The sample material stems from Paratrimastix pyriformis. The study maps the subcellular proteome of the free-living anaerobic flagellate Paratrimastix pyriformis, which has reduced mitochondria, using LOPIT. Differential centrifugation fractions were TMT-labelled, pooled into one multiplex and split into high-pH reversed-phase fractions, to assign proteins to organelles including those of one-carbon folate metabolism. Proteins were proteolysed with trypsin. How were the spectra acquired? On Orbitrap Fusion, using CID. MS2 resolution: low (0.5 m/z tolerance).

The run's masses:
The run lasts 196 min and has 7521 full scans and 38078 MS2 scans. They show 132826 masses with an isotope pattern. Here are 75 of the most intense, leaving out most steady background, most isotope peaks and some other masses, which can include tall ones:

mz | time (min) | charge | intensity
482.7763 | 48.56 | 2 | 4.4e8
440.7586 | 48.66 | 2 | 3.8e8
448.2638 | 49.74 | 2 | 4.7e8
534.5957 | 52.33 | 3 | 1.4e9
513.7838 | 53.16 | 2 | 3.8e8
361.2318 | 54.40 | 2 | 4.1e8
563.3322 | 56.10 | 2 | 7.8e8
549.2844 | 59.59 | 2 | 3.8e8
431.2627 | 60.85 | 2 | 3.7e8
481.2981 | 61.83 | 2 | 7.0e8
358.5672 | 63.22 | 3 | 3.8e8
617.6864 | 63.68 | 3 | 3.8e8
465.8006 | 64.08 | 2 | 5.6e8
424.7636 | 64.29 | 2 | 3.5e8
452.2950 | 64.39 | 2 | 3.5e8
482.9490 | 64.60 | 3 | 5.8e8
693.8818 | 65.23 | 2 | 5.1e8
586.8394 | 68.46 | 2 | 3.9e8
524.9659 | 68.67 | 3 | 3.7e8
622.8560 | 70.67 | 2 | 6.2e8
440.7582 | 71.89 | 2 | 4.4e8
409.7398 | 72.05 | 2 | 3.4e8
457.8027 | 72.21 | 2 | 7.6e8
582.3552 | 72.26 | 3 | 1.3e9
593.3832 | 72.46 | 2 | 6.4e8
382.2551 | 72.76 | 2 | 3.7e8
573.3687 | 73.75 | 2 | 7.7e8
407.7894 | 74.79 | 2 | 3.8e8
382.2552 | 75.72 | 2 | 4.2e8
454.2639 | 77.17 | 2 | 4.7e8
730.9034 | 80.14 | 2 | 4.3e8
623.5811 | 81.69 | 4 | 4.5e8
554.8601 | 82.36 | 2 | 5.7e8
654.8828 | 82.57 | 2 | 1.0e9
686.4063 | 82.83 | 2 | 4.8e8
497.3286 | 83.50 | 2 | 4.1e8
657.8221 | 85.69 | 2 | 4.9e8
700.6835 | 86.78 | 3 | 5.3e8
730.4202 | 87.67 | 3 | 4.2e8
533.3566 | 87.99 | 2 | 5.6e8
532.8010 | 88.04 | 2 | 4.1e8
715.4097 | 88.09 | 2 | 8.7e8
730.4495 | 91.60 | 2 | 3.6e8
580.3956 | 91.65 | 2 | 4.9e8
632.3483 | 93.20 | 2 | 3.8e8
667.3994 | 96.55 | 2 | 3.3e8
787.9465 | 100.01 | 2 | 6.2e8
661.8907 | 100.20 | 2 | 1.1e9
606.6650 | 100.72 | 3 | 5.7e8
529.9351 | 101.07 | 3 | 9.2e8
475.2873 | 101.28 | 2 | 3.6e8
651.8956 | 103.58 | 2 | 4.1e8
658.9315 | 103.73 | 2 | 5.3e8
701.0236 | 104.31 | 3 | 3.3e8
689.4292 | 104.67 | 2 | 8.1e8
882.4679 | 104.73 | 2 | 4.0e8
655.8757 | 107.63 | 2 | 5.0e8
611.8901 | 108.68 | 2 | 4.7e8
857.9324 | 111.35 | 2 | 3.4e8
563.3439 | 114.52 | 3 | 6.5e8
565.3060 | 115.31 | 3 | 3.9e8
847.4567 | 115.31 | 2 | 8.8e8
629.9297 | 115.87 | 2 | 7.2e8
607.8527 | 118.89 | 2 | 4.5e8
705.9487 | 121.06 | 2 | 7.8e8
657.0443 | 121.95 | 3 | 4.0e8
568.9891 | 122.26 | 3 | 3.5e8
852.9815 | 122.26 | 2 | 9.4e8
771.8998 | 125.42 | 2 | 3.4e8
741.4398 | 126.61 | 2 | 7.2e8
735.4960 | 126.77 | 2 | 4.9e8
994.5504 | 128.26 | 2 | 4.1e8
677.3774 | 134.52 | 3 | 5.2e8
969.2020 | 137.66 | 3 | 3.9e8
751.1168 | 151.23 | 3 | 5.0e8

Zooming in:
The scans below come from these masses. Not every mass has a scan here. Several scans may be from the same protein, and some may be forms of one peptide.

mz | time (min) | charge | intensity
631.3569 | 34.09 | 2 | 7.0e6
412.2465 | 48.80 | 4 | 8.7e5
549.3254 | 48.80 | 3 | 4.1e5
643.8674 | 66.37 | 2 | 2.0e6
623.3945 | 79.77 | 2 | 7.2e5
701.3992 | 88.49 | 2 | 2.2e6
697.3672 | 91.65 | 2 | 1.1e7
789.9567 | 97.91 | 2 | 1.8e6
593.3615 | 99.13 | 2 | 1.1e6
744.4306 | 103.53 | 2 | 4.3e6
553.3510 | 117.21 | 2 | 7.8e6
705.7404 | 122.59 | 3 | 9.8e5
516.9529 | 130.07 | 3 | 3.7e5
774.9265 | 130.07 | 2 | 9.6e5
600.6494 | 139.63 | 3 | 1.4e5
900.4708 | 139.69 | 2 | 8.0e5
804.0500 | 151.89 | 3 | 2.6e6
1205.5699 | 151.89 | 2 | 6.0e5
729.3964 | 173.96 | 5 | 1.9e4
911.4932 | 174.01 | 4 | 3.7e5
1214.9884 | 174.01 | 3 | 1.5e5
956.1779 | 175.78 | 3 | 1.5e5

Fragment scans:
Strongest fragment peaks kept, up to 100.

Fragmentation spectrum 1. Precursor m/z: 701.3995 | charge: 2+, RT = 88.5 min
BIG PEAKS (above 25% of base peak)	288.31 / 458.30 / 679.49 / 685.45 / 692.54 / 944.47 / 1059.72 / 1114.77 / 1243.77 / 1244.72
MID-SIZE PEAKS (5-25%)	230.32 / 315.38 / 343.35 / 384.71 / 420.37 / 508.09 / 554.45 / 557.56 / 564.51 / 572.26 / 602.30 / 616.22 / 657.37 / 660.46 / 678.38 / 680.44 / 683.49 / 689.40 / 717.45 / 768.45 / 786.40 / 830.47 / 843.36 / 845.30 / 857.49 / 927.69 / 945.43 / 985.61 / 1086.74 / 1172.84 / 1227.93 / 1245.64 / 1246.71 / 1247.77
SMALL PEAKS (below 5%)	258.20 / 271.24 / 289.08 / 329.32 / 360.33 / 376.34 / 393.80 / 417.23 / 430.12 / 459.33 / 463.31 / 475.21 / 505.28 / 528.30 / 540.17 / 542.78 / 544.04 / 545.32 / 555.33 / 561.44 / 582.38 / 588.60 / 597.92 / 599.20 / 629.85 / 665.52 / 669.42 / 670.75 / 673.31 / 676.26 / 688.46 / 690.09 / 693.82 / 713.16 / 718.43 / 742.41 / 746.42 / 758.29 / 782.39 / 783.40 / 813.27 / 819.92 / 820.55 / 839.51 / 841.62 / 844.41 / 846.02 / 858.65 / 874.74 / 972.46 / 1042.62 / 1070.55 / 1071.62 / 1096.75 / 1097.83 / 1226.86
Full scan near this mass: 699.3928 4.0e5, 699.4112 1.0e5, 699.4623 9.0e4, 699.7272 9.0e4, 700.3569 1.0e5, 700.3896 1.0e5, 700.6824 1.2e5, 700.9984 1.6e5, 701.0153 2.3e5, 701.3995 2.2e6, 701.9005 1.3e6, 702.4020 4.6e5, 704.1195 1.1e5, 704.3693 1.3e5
Peak assignments: y2 +IR = 288.31, y3 +E = 417.23, y4 +Q = 545.32, y5 +A = 616.22, y6 +T = 717.45, y7 +L = 830.47, y8 +N = 944.47, y9 +D = 1059.72, b1 +[+229.1629]-I = 343.35, b2 +D = 458.30, b3 +N = 572.26, b4 +L = 685.45, b5 +T = 786.40, b6 +A = 857.49, b7 +Q = 985.61, b8 +E = 1114.77, b9 +I = 1227.93, y2-17 = 271.24, y4-17 = 528.30, y9-17 = 1042.62, b3-18 = 554.45, b5-18 = 768.45, b6-18 = 839.51, b8-18 = 1096.75, a1 = 315.38, a4 = 657.37, parent-18^2 = 692.54, b2+i = 459.33, y6+i = 718.43, b6+i = 858.65, y8+i = 945.43
Assignment: [+229.1629]-IDNLTAQEIR, 99%
Source protein: Calpain-type cysteine protease ADL1 (PAPYR_1190, A0ABQ8USC0)

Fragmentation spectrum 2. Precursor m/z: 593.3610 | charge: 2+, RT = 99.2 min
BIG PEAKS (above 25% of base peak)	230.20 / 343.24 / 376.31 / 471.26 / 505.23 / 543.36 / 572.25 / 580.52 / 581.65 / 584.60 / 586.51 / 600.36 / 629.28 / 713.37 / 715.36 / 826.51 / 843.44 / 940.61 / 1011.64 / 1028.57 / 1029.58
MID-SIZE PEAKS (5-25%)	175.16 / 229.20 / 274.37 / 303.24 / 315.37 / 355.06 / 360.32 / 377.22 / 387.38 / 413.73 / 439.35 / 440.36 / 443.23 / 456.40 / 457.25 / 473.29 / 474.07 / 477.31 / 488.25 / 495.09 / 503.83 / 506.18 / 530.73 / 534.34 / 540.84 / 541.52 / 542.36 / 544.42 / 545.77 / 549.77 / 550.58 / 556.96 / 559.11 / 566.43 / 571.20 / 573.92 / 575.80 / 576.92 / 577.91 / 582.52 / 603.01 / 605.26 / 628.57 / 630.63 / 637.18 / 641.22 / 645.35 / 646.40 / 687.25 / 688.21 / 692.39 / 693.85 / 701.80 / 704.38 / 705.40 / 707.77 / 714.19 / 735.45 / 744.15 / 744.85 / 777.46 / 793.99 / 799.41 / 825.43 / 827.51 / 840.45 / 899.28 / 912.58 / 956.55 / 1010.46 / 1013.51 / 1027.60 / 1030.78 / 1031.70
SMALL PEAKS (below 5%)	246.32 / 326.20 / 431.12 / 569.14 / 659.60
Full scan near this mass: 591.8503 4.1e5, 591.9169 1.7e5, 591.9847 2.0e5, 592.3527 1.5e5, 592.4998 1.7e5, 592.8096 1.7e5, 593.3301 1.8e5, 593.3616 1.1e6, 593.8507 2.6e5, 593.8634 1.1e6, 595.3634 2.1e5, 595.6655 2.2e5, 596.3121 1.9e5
Peak assignments: y1 +R = 175.16, y3 +NA = 360.32, y4 +L = 473.29, y5 +I = 586.51, y6 +E = 715.36, y7 +Q = 843.44, b1 +[+229.1629]-L = 343.24, b2 +Q = 471.26, b3 +E = 600.36, b4 +I = 713.37, b5 +L = 826.51, b6 +N = 940.61, b7 +A = 1011.64, y2-17 = 229.20, y7-18 = 825.43, a1 = 315.37, a2 = 443.23, a3 = 572.25, a6 = 912.58, parent-18^2 = 584.60, b4+i = 714.19, b5+i = 827.51
Assignment: [+229.1629]-LQEILNAR, 95%
Source protein: Flagella associated protein (PAPYR_3879, A0ABQ8ULT4)

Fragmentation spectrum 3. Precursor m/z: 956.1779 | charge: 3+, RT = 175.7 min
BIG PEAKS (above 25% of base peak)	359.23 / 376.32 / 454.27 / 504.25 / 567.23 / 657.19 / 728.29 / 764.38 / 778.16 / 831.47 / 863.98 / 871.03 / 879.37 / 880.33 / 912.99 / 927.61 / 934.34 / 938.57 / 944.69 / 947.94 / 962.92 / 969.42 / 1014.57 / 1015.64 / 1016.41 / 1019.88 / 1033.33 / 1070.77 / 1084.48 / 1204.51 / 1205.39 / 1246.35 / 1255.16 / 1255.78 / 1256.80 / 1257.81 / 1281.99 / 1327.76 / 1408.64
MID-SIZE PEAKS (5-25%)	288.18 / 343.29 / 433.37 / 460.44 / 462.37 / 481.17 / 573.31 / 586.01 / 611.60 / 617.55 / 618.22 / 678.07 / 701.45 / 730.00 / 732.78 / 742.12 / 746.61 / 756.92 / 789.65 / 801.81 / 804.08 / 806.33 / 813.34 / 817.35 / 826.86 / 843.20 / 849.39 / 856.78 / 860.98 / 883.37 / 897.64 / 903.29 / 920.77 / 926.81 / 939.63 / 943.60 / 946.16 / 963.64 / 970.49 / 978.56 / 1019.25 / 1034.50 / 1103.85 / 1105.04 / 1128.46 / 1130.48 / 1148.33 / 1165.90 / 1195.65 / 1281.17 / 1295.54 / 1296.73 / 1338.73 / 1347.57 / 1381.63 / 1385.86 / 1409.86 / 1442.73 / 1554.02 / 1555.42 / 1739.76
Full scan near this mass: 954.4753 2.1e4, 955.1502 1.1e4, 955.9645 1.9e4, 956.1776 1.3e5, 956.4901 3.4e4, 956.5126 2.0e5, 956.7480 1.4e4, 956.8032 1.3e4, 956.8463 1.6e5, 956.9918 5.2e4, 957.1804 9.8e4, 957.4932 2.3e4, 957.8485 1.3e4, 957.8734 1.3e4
Peak assignments: y2 +LR = 288.18, y3 +A = 359.23, y4 +T = 460.44, y5 +L = 573.31, y6 +Q = 701.45, y8 +IE = 943.60, y9 +A = 1014.57, b1 +[+229.1629]-L = 343.29, b4 +AQD = 657.19, b5 +A = 728.29, b8 +PGS = 969.42, b13^2 = 742.12, b15 +AW = 1739.76, b16^2 +L = 926.81, b17^2 +A = 962.92, b18^2 +I = 1019.25, b21^2 +EQL = 1204.51, y7-17 = 813.34, b13-18^2 = 732.78, b23-18^2 = 1281.17, b8+i = 970.49
Assignment: [+229.1629]-LAQDAPGSPTADEAWLAIEQLTALR, 90%
Source protein: Non-specific serine/threonine protein kinase (PAPYR_279, A0ABQ8UVA3)

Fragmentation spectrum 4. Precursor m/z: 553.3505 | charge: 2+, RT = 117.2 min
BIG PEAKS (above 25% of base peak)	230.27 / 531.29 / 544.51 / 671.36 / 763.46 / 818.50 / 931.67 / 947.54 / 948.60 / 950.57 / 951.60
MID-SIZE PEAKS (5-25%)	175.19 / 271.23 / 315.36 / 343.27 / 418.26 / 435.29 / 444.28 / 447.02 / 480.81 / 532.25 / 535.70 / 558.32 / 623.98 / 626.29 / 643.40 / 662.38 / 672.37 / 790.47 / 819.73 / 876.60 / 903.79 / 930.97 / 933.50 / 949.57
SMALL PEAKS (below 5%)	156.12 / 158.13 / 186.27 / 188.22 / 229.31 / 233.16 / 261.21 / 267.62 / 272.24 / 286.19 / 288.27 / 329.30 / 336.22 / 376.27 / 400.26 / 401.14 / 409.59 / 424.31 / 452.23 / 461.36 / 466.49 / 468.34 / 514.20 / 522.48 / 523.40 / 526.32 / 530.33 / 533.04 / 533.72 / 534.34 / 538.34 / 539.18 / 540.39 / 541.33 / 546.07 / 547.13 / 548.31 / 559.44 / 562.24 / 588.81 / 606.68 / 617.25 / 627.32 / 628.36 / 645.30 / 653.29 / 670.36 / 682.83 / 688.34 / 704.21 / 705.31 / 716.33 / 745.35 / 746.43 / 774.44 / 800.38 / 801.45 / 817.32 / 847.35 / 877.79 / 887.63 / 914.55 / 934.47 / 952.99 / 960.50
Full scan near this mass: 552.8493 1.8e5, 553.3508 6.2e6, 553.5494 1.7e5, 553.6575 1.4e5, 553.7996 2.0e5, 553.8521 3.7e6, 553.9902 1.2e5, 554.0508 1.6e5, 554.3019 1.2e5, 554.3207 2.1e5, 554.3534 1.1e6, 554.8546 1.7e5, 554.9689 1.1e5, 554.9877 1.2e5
Peak assignments: y1 +R = 175.19, y2 +L = 288.27, y3 +F = 435.29, y4 +L = 548.31, y5 +N = 662.38, y6 +T = 763.46, b1 +[+229.1629]-L = 343.27, b2 +T = 444.28, b3 +N = 558.32, b4 +L = 671.36, b5 +F = 818.50, b6 +L = 931.67, y1-17 = 158.13, y2-17 = 271.23, y3-17 = 418.26, y4-17 = 531.29, y5-17 = 645.30, b3-18 = 540.39, b5-17 = 801.45, a1 = 315.36, a4 = 643.40, a5 = 790.47, parent-18^2 = 544.51, y4-17+i = 532.25, b3+i = 559.44, b4+i = 672.37
Assignment: [+229.1629]-LTNLFLR, 99%
Source protein: Signal recognition particle 9 kDa protein (PAPYR_4414, A0ABQ8UQP1)

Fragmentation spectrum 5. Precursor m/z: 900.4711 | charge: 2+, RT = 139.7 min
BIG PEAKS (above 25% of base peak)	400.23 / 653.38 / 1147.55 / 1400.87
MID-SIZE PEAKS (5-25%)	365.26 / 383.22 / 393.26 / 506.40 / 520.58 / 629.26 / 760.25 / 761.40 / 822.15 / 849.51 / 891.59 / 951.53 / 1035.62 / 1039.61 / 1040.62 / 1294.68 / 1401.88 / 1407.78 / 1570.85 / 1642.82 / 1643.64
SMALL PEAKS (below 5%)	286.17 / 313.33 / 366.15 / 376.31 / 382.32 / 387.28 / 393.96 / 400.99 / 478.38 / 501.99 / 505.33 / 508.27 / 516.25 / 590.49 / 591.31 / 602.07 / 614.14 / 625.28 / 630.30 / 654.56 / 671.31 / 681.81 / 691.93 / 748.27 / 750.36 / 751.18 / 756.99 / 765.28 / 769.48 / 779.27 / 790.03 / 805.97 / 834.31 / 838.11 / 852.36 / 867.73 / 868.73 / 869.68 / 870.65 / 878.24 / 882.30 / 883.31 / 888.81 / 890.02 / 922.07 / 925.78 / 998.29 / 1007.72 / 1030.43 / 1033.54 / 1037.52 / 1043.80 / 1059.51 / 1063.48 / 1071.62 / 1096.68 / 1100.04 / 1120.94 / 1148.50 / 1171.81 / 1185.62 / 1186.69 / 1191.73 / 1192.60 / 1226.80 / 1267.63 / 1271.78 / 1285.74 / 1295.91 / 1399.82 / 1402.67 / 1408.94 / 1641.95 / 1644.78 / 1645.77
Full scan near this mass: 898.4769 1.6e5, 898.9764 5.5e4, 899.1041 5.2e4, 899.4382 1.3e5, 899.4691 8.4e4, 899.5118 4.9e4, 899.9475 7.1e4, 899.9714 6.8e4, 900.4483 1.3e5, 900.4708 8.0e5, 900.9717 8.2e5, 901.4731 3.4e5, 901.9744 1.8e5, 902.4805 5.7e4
Peak assignments: y3 +PQR = 400.23, y7 = 951.53, y9 +PV = 1147.55, y10 +F = 1294.68, y11 +I = 1407.78, b1 +[+229.1629]-Y = 393.26, b2 +I = 506.40, b3 +F = 653.38, b4 +P = 750.36, b5 +V = 849.51, b6 +W = 1035.62, b8 +SY = 1285.74, b9 +D = 1400.87, y3-18 = 382.32, y6-17 = 748.27, a1 = 365.26, a2 = 478.38, parent-18^2 = 891.59, b3+i = 654.56, y9+i = 1148.50, b9+i = 1401.88, y11+i = 1408.94
Assignment: [+229.1629]-YIFPVWSYDPQR, 99%
Source protein: Calpain-type cysteine protease ADL1 (PAPYR_1190, A0ABQ8USC0)

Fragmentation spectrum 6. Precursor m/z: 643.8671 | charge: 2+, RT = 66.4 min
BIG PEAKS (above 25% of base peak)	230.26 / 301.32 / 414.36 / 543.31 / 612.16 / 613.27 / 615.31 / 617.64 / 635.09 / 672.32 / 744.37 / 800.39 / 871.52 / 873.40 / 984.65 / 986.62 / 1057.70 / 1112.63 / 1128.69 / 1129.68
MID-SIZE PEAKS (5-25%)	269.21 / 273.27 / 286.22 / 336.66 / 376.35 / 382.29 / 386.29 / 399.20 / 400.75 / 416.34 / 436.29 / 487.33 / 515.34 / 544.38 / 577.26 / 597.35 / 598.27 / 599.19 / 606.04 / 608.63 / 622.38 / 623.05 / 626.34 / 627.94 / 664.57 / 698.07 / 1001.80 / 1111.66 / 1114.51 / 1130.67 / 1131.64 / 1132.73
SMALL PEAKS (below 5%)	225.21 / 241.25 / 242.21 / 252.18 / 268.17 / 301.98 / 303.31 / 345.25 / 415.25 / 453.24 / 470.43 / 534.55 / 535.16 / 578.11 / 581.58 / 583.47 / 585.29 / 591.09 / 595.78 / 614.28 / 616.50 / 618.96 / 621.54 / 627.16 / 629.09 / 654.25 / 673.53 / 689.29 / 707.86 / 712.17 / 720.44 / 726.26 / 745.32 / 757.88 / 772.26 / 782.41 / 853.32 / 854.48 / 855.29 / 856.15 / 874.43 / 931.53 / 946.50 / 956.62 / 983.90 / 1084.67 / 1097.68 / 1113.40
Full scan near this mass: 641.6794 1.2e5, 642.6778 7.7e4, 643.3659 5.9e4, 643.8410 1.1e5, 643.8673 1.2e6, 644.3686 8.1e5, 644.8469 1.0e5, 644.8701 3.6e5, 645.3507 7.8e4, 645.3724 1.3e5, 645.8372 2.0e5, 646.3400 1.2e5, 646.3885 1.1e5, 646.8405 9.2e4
Peak assignments: y2 +QR = 303.31, y3 +L = 416.34, y4 +A = 487.33, y5 +Q = 615.31, y6 +E = 744.37, y7 +E = 873.40, y8 +L = 986.62, b1 +[+229.1629]-A = 301.32, b2 +L = 414.36, b3 +E = 543.31, b4 +E = 672.32, b5 +Q = 800.39, b6 +A = 871.52, b7 +L = 984.65, b8 +Q = 1112.63, y2-17 = 286.22, y3-17 = 399.20, y5-18 = 597.35, b5-18 = 782.41, b6-17 = 854.48, a1 = 273.27, a2 = 386.29, a3 = 515.34, parent-18^2 = 635.09, b2+i = 415.25, b3+i = 544.38, y5+i = 616.50, y6+i = 745.32, y7+i = 874.43
Assignment: [+229.1629]-ALEEQALQR, 99%
Source protein: Calpain-type cysteine protease ADL1 (PAPYR_1190, A0ABQ8USC0)

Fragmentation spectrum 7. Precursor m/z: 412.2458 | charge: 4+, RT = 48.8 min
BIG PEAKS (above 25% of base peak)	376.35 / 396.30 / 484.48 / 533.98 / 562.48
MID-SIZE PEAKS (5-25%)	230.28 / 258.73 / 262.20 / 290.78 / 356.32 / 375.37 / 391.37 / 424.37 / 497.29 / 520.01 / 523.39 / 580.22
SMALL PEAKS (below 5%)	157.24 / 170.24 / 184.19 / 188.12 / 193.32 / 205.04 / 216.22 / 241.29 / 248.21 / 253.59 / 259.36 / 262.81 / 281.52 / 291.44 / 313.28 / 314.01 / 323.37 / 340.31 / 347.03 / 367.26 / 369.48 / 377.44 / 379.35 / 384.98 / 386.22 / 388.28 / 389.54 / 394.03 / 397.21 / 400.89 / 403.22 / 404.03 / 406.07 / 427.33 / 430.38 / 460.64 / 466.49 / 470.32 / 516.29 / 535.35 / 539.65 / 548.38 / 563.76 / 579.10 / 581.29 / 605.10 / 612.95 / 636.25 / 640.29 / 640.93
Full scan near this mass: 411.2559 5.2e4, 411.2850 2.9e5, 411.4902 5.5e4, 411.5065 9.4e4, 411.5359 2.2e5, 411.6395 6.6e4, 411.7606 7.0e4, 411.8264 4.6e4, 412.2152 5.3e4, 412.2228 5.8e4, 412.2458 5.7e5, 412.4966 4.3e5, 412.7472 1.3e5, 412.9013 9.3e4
Peak assignments: y1 +K[+229.1629] = 376.35, y3 +GM[+15.9949] = 580.22, y3^2 = 290.78, y8^2 = 605.10, b1 +[+229.1629]-H = 367.26, b4^2 +AYR = 379.35, b6^2 +PL = 484.48, b7^2 +V = 533.98, b7^3 = 356.32, b8^2 +G = 562.48, b8^3 = 375.37, b9^3 +M[+15.9949] = 424.37, y1+i = 377.44, y3+i = 581.29
Assignment: [+229.1629]-HAYRPLVGM[+15.9949]K[+229.1629], 99%
Source protein: Signal peptidase complex subunit 2 (PAPYR_6265, A0ABQ8UFU5)

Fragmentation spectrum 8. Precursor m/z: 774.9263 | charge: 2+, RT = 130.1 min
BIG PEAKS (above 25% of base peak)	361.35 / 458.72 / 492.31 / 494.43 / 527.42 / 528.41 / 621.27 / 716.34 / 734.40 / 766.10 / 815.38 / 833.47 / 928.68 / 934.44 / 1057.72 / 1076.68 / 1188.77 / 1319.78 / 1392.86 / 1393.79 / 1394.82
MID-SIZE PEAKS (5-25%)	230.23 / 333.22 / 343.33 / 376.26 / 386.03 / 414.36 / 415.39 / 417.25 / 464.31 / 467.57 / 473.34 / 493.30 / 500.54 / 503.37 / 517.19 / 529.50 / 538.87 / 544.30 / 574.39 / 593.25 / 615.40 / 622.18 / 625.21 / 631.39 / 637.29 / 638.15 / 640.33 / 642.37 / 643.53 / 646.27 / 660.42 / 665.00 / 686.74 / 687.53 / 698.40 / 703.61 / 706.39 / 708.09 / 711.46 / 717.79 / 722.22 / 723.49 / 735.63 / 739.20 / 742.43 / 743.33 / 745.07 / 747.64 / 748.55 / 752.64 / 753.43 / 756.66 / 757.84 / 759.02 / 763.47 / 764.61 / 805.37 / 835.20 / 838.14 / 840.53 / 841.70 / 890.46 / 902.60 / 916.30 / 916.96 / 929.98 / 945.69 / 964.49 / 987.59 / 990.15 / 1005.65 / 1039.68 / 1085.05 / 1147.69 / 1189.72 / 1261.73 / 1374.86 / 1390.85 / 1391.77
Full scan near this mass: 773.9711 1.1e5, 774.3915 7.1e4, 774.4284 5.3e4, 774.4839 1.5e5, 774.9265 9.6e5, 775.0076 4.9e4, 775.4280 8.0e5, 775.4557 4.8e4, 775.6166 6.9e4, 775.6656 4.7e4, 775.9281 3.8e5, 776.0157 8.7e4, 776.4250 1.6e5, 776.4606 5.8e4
Peak assignments: y4 = 473.34, y5 +A = 544.30, y6 +A = 615.40, y7 +T = 716.34, y8 +V = 815.38, y9 +L = 928.68, y10 +E = 1057.72, y11 +M = 1188.77, b1 +[+229.1629]-M = 361.35, b2 +M = 492.31, b3 +E = 621.27, b4 +L = 734.40, b5 +V = 833.47, b6 +T = 934.44, b7 +A = 1005.65, b8 +A = 1076.68, b9 +A = 1147.69, b10 +N = 1261.73, b11 +I = 1374.86, y7-18 = 698.40, y10-18 = 1039.68, b7-18 = 987.59, a1 = 333.22, a2 = 464.31, a3 = 593.25, a4 = 706.39, a5 = 805.37, parent-18^2 = 766.10, b2+i = 493.30, b3+i = 622.18, y11+i = 1189.72
Assignment: [+229.1629]-MMELVTAAANIR, 99%
Source protein: Ubiquitin-activating enzyme E1 1 (PAPYR_7230, A0ABQ8UG07)

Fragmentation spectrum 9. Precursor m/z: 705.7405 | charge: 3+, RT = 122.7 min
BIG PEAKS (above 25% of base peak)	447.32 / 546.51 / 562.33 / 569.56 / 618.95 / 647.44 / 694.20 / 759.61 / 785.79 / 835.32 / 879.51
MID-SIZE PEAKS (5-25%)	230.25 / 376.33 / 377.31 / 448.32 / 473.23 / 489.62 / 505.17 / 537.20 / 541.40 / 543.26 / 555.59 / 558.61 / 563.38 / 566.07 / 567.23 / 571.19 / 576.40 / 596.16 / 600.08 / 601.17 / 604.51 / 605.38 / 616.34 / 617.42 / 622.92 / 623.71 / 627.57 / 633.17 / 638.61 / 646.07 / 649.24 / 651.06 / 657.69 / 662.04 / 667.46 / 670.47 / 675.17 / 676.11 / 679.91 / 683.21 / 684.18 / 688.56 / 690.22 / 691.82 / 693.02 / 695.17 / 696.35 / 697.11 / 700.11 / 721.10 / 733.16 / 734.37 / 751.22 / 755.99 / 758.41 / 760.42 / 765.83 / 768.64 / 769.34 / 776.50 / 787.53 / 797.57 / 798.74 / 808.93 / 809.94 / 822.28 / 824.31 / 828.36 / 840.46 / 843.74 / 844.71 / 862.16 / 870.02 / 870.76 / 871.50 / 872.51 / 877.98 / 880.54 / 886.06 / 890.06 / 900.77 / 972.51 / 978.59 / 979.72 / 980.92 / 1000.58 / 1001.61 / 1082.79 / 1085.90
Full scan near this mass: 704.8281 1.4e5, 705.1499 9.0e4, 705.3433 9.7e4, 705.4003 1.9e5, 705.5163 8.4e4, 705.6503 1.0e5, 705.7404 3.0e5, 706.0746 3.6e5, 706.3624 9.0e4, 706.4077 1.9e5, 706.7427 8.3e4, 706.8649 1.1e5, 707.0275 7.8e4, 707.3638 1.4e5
Peak assignments: y1 +K[+229.1629] = 376.33, y2 +A = 447.32, y3 +V = 546.51, y6 +GFE = 879.51, y7 +V = 978.59, y9^2 +EH = 622.92, b3 +[+229.1629]-VLV = 541.40, b5 +C[+57.0215]G = 758.41, b6 +L = 871.50, b7 +E = 1000.58, b8^2 +H = 569.56, b9^2 +V = 618.95, b10^2 +G = 647.44, b11^2 +F = 721.10, b12^2 +E = 785.79, b14^2 +VA = 870.76, y8^2 or y13^3 = 558.61, y1+i = 377.31, y2+i = 448.32, b6+i = 872.51, y6+i = 880.54, b7+i = 1001.61
Assignment: [+229.1629]-VLVC[+57.0215]GLEHVGFEVAK[+229.1629], 99%
Source protein: Ubiquitin-activating enzyme E1 1 (PAPYR_7230, A0ABQ8UG07)

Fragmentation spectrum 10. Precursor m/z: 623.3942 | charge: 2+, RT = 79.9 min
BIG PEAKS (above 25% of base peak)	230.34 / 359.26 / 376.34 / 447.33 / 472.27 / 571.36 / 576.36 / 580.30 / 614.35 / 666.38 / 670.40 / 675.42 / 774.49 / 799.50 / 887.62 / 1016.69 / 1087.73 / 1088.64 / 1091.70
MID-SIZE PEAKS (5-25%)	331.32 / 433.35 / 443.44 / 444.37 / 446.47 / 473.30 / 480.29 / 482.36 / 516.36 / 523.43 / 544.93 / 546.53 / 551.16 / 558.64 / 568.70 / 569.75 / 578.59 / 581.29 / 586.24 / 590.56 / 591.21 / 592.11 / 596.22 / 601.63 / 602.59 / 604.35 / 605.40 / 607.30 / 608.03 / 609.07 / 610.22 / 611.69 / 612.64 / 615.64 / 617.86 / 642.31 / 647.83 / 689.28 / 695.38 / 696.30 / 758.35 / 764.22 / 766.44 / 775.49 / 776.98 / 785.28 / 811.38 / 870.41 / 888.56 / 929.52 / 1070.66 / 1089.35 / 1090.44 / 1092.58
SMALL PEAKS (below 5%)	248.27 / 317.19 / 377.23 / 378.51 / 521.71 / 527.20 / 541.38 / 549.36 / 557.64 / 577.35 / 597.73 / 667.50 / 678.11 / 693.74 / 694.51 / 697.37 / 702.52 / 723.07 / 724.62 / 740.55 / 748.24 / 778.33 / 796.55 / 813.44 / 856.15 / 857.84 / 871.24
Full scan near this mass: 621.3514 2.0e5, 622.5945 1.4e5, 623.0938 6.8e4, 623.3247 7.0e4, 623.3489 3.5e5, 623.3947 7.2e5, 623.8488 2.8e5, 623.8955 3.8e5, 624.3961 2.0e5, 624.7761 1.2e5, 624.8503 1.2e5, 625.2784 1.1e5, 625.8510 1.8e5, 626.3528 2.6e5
Peak assignments: y1 +K[+229.1629] = 376.34, y2 +A = 447.33, y3 +E = 576.36, y4 +V = 675.42, y5 +V = 774.49, y6 +I = 887.62, b1 +[+229.1629]-E = 359.26, b2 +I = 472.27, b3 +V = 571.36, b4 +V = 670.40, b5 +E = 799.50, a1 = 331.32, a2 or y6^2 = 444.37, parent-18^2 = 614.35, y1+i = 377.23, b2+i = 473.30, y3+i = 577.35, y5+i = 775.49, y6+i = 888.56
Assignment: [+229.1629]-EIVVEAK[+229.1629], 99%
Source protein: Calpain-type cysteine protease ADL1 (PAPYR_1190, A0ABQ8USC0)

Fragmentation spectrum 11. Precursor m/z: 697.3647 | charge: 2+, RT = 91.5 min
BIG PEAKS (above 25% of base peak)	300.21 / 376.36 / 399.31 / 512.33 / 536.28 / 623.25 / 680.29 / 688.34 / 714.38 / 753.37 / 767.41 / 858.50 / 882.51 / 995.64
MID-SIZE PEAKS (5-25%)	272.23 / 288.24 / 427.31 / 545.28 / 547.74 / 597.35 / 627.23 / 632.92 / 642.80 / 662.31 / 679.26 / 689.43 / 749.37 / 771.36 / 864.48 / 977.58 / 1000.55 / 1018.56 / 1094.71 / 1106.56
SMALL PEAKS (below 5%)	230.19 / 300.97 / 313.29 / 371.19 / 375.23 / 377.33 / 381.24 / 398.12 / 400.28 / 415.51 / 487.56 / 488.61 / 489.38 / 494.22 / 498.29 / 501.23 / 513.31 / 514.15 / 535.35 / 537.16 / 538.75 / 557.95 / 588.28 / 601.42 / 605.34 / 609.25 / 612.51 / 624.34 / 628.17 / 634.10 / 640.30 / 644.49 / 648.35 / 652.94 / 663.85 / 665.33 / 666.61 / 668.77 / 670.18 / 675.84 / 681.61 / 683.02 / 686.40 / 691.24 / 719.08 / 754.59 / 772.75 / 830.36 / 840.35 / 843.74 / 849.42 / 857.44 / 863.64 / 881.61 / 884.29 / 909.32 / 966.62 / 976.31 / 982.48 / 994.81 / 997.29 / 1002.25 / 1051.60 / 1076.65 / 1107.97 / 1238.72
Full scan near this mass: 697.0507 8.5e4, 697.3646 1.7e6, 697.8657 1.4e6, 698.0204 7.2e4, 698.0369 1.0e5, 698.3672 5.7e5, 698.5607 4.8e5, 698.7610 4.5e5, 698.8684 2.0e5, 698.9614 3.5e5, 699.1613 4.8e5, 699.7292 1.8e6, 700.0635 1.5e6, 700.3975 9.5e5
Peak assignments: y1 +K[+229.1629] = 376.36, y2 +C[+57.0215] = 536.28, y3 +S = 623.25, y4 +G = 680.29, y5 +S = 767.41, y6 +D = 882.51, y7 +I = 995.64, y7^2 = 498.29, y8 +V = 1094.71, y8^2 = 547.74, y9^2 +V = 597.35, y10^2 +A = 632.92, b3 +[+42.0106]-SAV = 300.21, b4 +V = 399.31, b5 +I = 512.33, b6 +D = 627.23, b7 +S = 714.38, b8 +G = 771.36, b9 +S = 858.50, b10 +C[+57.0215] = 1018.56, y3-18 = 605.34, y4-18 = 662.31, y5-18 = 749.37, y6-18 = 864.48, y7-18 = 977.58, y8-18 = 1076.65, b8-18 = 753.37, b9-18 = 840.35, b10-18 = 1000.55, a3 = 272.23, a7 = 686.40, a9 = 830.36, parent-18^2 = 688.34, y1+i = 377.33, b4+i = 400.28, b5+i = 513.31, y2+i = 537.16, y3+i = 624.34, b6+i = 628.17
Assignment: [+42.0106]-SAVVIDSGSC[+57.0215]K[+229.1629], 99%
Source protein: Actin (PAPYR_2869, A0ABQ8UP96)

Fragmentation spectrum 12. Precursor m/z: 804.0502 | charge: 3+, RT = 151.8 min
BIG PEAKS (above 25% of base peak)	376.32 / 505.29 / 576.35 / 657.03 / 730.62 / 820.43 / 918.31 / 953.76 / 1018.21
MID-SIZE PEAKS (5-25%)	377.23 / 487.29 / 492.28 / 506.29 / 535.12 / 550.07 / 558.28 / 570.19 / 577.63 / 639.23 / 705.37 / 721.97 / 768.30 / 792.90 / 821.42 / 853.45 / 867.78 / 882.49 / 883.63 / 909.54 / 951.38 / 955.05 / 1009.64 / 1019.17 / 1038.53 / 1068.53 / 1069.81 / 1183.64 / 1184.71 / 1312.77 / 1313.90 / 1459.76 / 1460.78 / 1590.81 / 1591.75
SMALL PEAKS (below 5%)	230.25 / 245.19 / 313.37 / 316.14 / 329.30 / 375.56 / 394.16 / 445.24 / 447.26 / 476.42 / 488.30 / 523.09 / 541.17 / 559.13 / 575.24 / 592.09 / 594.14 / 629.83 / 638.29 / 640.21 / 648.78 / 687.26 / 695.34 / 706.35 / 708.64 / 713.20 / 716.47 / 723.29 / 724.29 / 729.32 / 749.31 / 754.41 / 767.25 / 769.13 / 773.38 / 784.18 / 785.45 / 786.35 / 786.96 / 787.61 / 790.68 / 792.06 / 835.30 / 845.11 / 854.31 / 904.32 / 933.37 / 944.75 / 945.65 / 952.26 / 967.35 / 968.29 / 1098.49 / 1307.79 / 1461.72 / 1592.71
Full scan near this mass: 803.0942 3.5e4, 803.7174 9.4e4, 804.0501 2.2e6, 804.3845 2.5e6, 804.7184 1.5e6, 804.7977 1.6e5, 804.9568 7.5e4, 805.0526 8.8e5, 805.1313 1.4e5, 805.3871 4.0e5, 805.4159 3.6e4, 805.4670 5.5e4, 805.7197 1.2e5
Peak assignments: y1 +K[+229.1629] = 376.32, y2 +E = 505.29, y3 +A = 576.35, y4 +E = 705.37, y5 +D = 820.43, y7 +FM = 1098.49, b1 +[+229.1629]-V = 329.30, b2 +Y = 492.28, b4 +FE = 768.30, b5 +N = 882.49, b6 +W = 1068.53, b7 +D = 1183.64, b8 +E = 1312.77, b8^2 = 657.03, b9 +F = 1459.76, b9^2 = 730.62, b10 +M = 1590.81, b11^2 +D = 853.45, b12^2 +E = 918.31, b13^2 +A = 953.76, b14^2 +E = 1018.21, y2-18 = 487.29, y1+i = 377.23, y2+i = 506.29, y4+i = 706.35, b4+i = 769.13, y5+i = 821.42, b9+i = 1460.78, b10+i = 1591.75
Assignment: [+229.1629]-VYFENWDEFMDEAEK[+229.1629], 99%
Source protein: Signal recognition particle 9 kDa protein (PAPYR_4414, A0ABQ8UQP1)

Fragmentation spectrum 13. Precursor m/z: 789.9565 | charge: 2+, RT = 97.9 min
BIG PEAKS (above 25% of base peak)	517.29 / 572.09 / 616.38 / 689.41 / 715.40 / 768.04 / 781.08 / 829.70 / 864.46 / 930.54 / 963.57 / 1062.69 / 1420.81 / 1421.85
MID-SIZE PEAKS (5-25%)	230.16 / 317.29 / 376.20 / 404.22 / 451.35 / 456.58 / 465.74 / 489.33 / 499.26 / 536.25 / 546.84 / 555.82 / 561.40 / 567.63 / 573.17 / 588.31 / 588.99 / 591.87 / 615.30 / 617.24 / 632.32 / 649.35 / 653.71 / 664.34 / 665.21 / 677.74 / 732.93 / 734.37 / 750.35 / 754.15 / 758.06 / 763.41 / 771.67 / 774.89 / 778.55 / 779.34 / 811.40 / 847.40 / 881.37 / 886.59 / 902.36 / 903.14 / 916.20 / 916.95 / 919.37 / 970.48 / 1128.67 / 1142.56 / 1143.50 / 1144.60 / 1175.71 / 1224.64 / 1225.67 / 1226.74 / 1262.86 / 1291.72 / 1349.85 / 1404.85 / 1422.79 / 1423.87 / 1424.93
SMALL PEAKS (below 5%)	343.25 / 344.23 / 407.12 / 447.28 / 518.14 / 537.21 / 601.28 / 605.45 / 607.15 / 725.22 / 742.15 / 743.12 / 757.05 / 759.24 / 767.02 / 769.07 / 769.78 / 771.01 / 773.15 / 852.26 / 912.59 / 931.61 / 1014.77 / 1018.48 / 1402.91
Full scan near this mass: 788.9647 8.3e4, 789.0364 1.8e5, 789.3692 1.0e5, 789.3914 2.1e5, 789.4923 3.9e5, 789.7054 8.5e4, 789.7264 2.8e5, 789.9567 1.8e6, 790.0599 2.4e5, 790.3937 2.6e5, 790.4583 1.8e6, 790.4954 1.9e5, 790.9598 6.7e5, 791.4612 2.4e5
Peak assignments: y3 +YLR = 451.35, y5 +PT = 649.35, y6 +T = 750.35, y7 +N = 864.46, y8 +V = 963.57, y9 +V = 1062.69, y10 +L = 1175.71, y11 +S = 1262.86, b1 +[+229.1629]-S = 317.29, b2 +S = 404.22, b3 +L = 517.29, b4 +V = 616.38, b5 +V = 715.40, b7 +NT = 930.54, b9 +PT = 1128.67, b10 +Y = 1291.72, b11 +L = 1404.85, y7-17 = 847.40, b3-18 = 499.26, b6-18 = 811.40, b7-18 = 912.59, a2 = 376.20, a3 = 489.33, y5-17 or y11^2 = 632.32, parent-18^2 = 781.08, b3+i = 518.14, b4+i = 617.24, b7+i = 931.61
Assignment: [+229.1629]-SSLVVNTPTYLR, 99%
Source protein: Calpain-type cysteine protease ADL1 (PAPYR_1190, A0ABQ8USC0)

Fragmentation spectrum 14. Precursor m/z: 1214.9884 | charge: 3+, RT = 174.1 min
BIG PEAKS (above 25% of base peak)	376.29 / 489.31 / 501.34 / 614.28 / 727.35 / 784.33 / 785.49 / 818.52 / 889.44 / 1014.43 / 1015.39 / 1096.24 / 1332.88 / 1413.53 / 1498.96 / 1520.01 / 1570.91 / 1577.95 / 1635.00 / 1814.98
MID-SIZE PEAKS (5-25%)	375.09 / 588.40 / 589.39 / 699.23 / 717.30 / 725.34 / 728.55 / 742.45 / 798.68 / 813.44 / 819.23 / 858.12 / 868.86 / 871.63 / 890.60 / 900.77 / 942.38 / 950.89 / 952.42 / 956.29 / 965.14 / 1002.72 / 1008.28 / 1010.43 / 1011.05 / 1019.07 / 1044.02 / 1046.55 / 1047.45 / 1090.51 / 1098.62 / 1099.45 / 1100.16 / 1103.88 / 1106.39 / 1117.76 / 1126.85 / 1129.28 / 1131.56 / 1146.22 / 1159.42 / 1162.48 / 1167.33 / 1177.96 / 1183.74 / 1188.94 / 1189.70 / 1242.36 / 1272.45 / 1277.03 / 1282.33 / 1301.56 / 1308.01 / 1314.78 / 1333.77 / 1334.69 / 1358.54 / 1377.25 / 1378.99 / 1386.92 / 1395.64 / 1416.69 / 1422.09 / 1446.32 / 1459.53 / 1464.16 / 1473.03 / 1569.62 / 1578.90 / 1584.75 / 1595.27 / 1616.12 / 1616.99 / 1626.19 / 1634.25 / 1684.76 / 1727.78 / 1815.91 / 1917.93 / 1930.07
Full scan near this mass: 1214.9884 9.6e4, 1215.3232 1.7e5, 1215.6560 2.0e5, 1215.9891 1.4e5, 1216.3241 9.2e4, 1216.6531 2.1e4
Peak assignments: y1 +K[+229.1629] = 376.29, y2 +L = 489.31, y3 +V = 588.40, y4 +E = 717.30, y5 +T = 818.52, y6 +A = 889.44, y7 +L = 1002.72, y8 +E = 1131.56, y11 +GSG = 1332.88, y14 +GLL = 1616.12, y15^2 +V = 858.12, b3 +[+229.1629]-EAA = 501.34, b4 +L = 614.28, b5 +L = 727.35, b6 +G = 784.33, b8 +PA = 952.42, b10 +C[+57.0215]A = 1183.74, b13 +SDL = 1498.96, b16 +ANM = 1814.98, b17^2 +N = 965.14, b18^2 +V = 1014.43, b20^2 +GL = 1099.45, b27^2 = 1413.53, b30^2 +TEV = 1577.95, y6-18 = 871.63, y11-18 = 1314.78, b20-18^2 = 1090.51, y6+i = 890.60, y11+i = 1333.77, y14+i = 1616.99, b16+i = 1815.91
Assignment: [+229.1629]-EAALLGPAC[+57.0215]ASDLANMNVGLLGSGELATEVLK[+229.1629], 99%
Source protein: Ubiquitin-activating enzyme E1 1 (PAPYR_7230, A0ABQ8UG07)

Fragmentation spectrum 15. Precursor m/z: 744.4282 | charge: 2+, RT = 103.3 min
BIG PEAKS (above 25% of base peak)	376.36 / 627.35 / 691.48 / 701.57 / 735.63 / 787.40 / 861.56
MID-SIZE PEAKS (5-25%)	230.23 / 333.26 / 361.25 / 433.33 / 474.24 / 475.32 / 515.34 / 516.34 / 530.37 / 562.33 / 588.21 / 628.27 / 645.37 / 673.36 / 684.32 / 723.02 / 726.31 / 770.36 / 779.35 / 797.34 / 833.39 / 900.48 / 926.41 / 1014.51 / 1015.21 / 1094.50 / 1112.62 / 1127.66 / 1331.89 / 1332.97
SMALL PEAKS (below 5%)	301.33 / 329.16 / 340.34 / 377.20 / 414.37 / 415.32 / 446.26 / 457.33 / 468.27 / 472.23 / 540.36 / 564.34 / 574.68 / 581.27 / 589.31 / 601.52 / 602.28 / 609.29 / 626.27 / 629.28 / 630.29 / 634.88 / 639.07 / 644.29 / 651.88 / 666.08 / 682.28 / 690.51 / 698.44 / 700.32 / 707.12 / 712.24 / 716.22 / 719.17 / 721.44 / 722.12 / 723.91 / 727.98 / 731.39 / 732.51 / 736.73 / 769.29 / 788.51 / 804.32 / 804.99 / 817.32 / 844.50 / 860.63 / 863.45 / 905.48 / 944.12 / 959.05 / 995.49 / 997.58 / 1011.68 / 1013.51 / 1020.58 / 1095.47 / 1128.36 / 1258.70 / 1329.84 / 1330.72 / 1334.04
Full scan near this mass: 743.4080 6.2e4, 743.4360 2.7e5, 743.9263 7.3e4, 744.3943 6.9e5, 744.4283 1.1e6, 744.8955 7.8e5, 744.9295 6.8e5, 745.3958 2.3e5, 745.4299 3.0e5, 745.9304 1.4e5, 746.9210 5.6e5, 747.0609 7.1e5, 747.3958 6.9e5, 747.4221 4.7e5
Peak assignments: y1 +K[+229.1629] = 376.36, y2 +G = 433.33, y3 +P = 530.37, y4 +P = 627.35, y5 +C[+57.0215] = 787.40, y6 +L = 900.48, y7 +N = 1014.51, y8 +I = 1127.66, b1 +[+229.1629]-M = 361.25, b2 +I = 474.24, b3 +N = 588.21, b4 +L = 701.57, b5 +C[+57.0215] = 861.56, b8 +PPG = 1112.62, y2-18 = 415.32, y5-17 = 770.36, y7-17 = 997.58, b4-17 = 684.32, b5-17 = 844.50, b8-18 = 1094.50, a1 = 333.26, a2 = 446.26, a4 = 673.36, a5 = 833.39, parent-18^2 = 735.63, y1+i = 377.20, b3+i = 589.31, y4+i = 628.27, y5+i = 788.51
Assignment: [+229.1629]-MINLC[+57.0215]PPGK[+229.1629], 99%
Source protein: Actin (PAPYR_2869, A0ABQ8UP96)

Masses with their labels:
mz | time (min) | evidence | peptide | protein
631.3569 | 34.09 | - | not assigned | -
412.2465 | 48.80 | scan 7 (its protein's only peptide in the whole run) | [+229.1629]-HAYRPLVGM[+15.9949]K[+229.1629] | Signal peptidase complex subunit 2 (A0ABQ8UFU5) (rests on one peptide)
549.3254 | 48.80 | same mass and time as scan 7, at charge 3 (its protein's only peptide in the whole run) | [+229.1629]-HAYRPLVGM[+15.9949]K[+229.1629] | Signal peptidase complex subunit 2 (A0ABQ8UFU5) (rests on one peptide)
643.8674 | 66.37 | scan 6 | [+229.1629]-ALEEQALQR | Calpain-type cysteine protease ADL1 (A0ABQ8USC0)
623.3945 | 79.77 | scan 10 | [+229.1629]-EIVVEAK[+229.1629] | Calpain-type cysteine protease ADL1 (A0ABQ8USC0)
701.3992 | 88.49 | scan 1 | [+229.1629]-IDNLTAQEIR | Calpain-type cysteine protease ADL1 (A0ABQ8USC0)
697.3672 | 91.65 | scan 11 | [+42.0106]-SAVVIDSGSC[+57.0215]K[+229.1629] | Actin (A0ABQ8UP96)
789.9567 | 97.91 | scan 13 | [+229.1629]-SSLVVNTPTYLR | Calpain-type cysteine protease ADL1 (A0ABQ8USC0)
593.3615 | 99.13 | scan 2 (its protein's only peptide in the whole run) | [+229.1629]-LQEILNAR | Flagella associated protein (A0ABQ8ULT4) (rests on one peptide)
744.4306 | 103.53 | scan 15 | [+229.1629]-MINLC[+57.0215]PPGK[+229.1629] | Actin (A0ABQ8UP96)
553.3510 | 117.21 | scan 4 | [+229.1629]-LTNLFLR | Signal recognition particle 9 kDa protein (A0ABQ8UQP1)
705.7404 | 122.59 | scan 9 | [+229.1629]-VLVC[+57.0215]GLEHVGFEVAK[+229.1629] | Ubiquitin-activating enzyme E1 1 (A0ABQ8UG07)
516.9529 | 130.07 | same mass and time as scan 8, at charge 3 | [+229.1629]-MMELVTAAANIR | Ubiquitin-activating enzyme E1 1 (A0ABQ8UG07)
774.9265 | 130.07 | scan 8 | [+229.1629]-MMELVTAAANIR | Ubiquitin-activating enzyme E1 1 (A0ABQ8UG07)
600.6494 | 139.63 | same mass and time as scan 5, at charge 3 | [+229.1629]-YIFPVWSYDPQR | Calpain-type cysteine protease ADL1 (A0ABQ8USC0)
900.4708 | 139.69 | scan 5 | [+229.1629]-YIFPVWSYDPQR | Calpain-type cysteine protease ADL1 (A0ABQ8USC0)
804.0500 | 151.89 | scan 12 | [+229.1629]-VYFENWDEFMDEAEK[+229.1629] | Signal recognition particle 9 kDa protein (A0ABQ8UQP1)
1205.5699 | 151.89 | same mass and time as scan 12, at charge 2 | [+229.1629]-VYFENWDEFMDEAEK[+229.1629] | Signal recognition particle 9 kDa protein (A0ABQ8UQP1)
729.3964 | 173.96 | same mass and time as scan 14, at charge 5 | [+229.1629]-EAALLGPAC[+57.0215]ASDLANMNVGLLGSGELATEVLK[+229.1629] | Ubiquitin-activating enzyme E1 1 (A0ABQ8UG07)
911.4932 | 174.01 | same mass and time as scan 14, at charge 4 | [+229.1629]-EAALLGPAC[+57.0215]ASDLANMNVGLLGSGELATEVLK[+229.1629] | Ubiquitin-activating enzyme E1 1 (A0ABQ8UG07)
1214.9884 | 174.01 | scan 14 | [+229.1629]-EAALLGPAC[+57.0215]ASDLANMNVGLLGSGELATEVLK[+229.1629] | Ubiquitin-activating enzyme E1 1 (A0ABQ8UG07)
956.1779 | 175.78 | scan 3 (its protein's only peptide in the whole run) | [+229.1629]-LAQDAPGSPTADEAWLAIEQLTALR | Non-specific serine/threonine protein kinase (A0ABQ8UVA3) (rests on one peptide)

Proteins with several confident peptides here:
- Scans 1, 5, 6, 10 and 13: 5 peptides of Calpain-type cysteine protease ADL1 (PAPYR_1190, A0ABQ8USC0). These scans cover residues 977-988, 1157-1165, 1172-1181, 1884-1895 and 1898-1904 of its 1951 residues.
- Scans 4 and 12: 2 peptides of Signal recognition particle 9 kDa protein (PAPYR_4414, A0ABQ8UQP1). These scans cover residues 2-16 and 65-71 of its 77 residues.
- Scans 8, 9 and 14: 3 peptides of Ubiquitin-activating enzyme E1 1 (PAPYR_7230, A0ABQ8UG07). These scans cover residues 5-19, 379-410 and 794-805 of its 1047 residues.
- Scans 11 and 15: 2 peptides of Actin (PAPYR_2869, A0ABQ8UP96). These scans cover residues 2-12 and 301-309 of its 359 residues.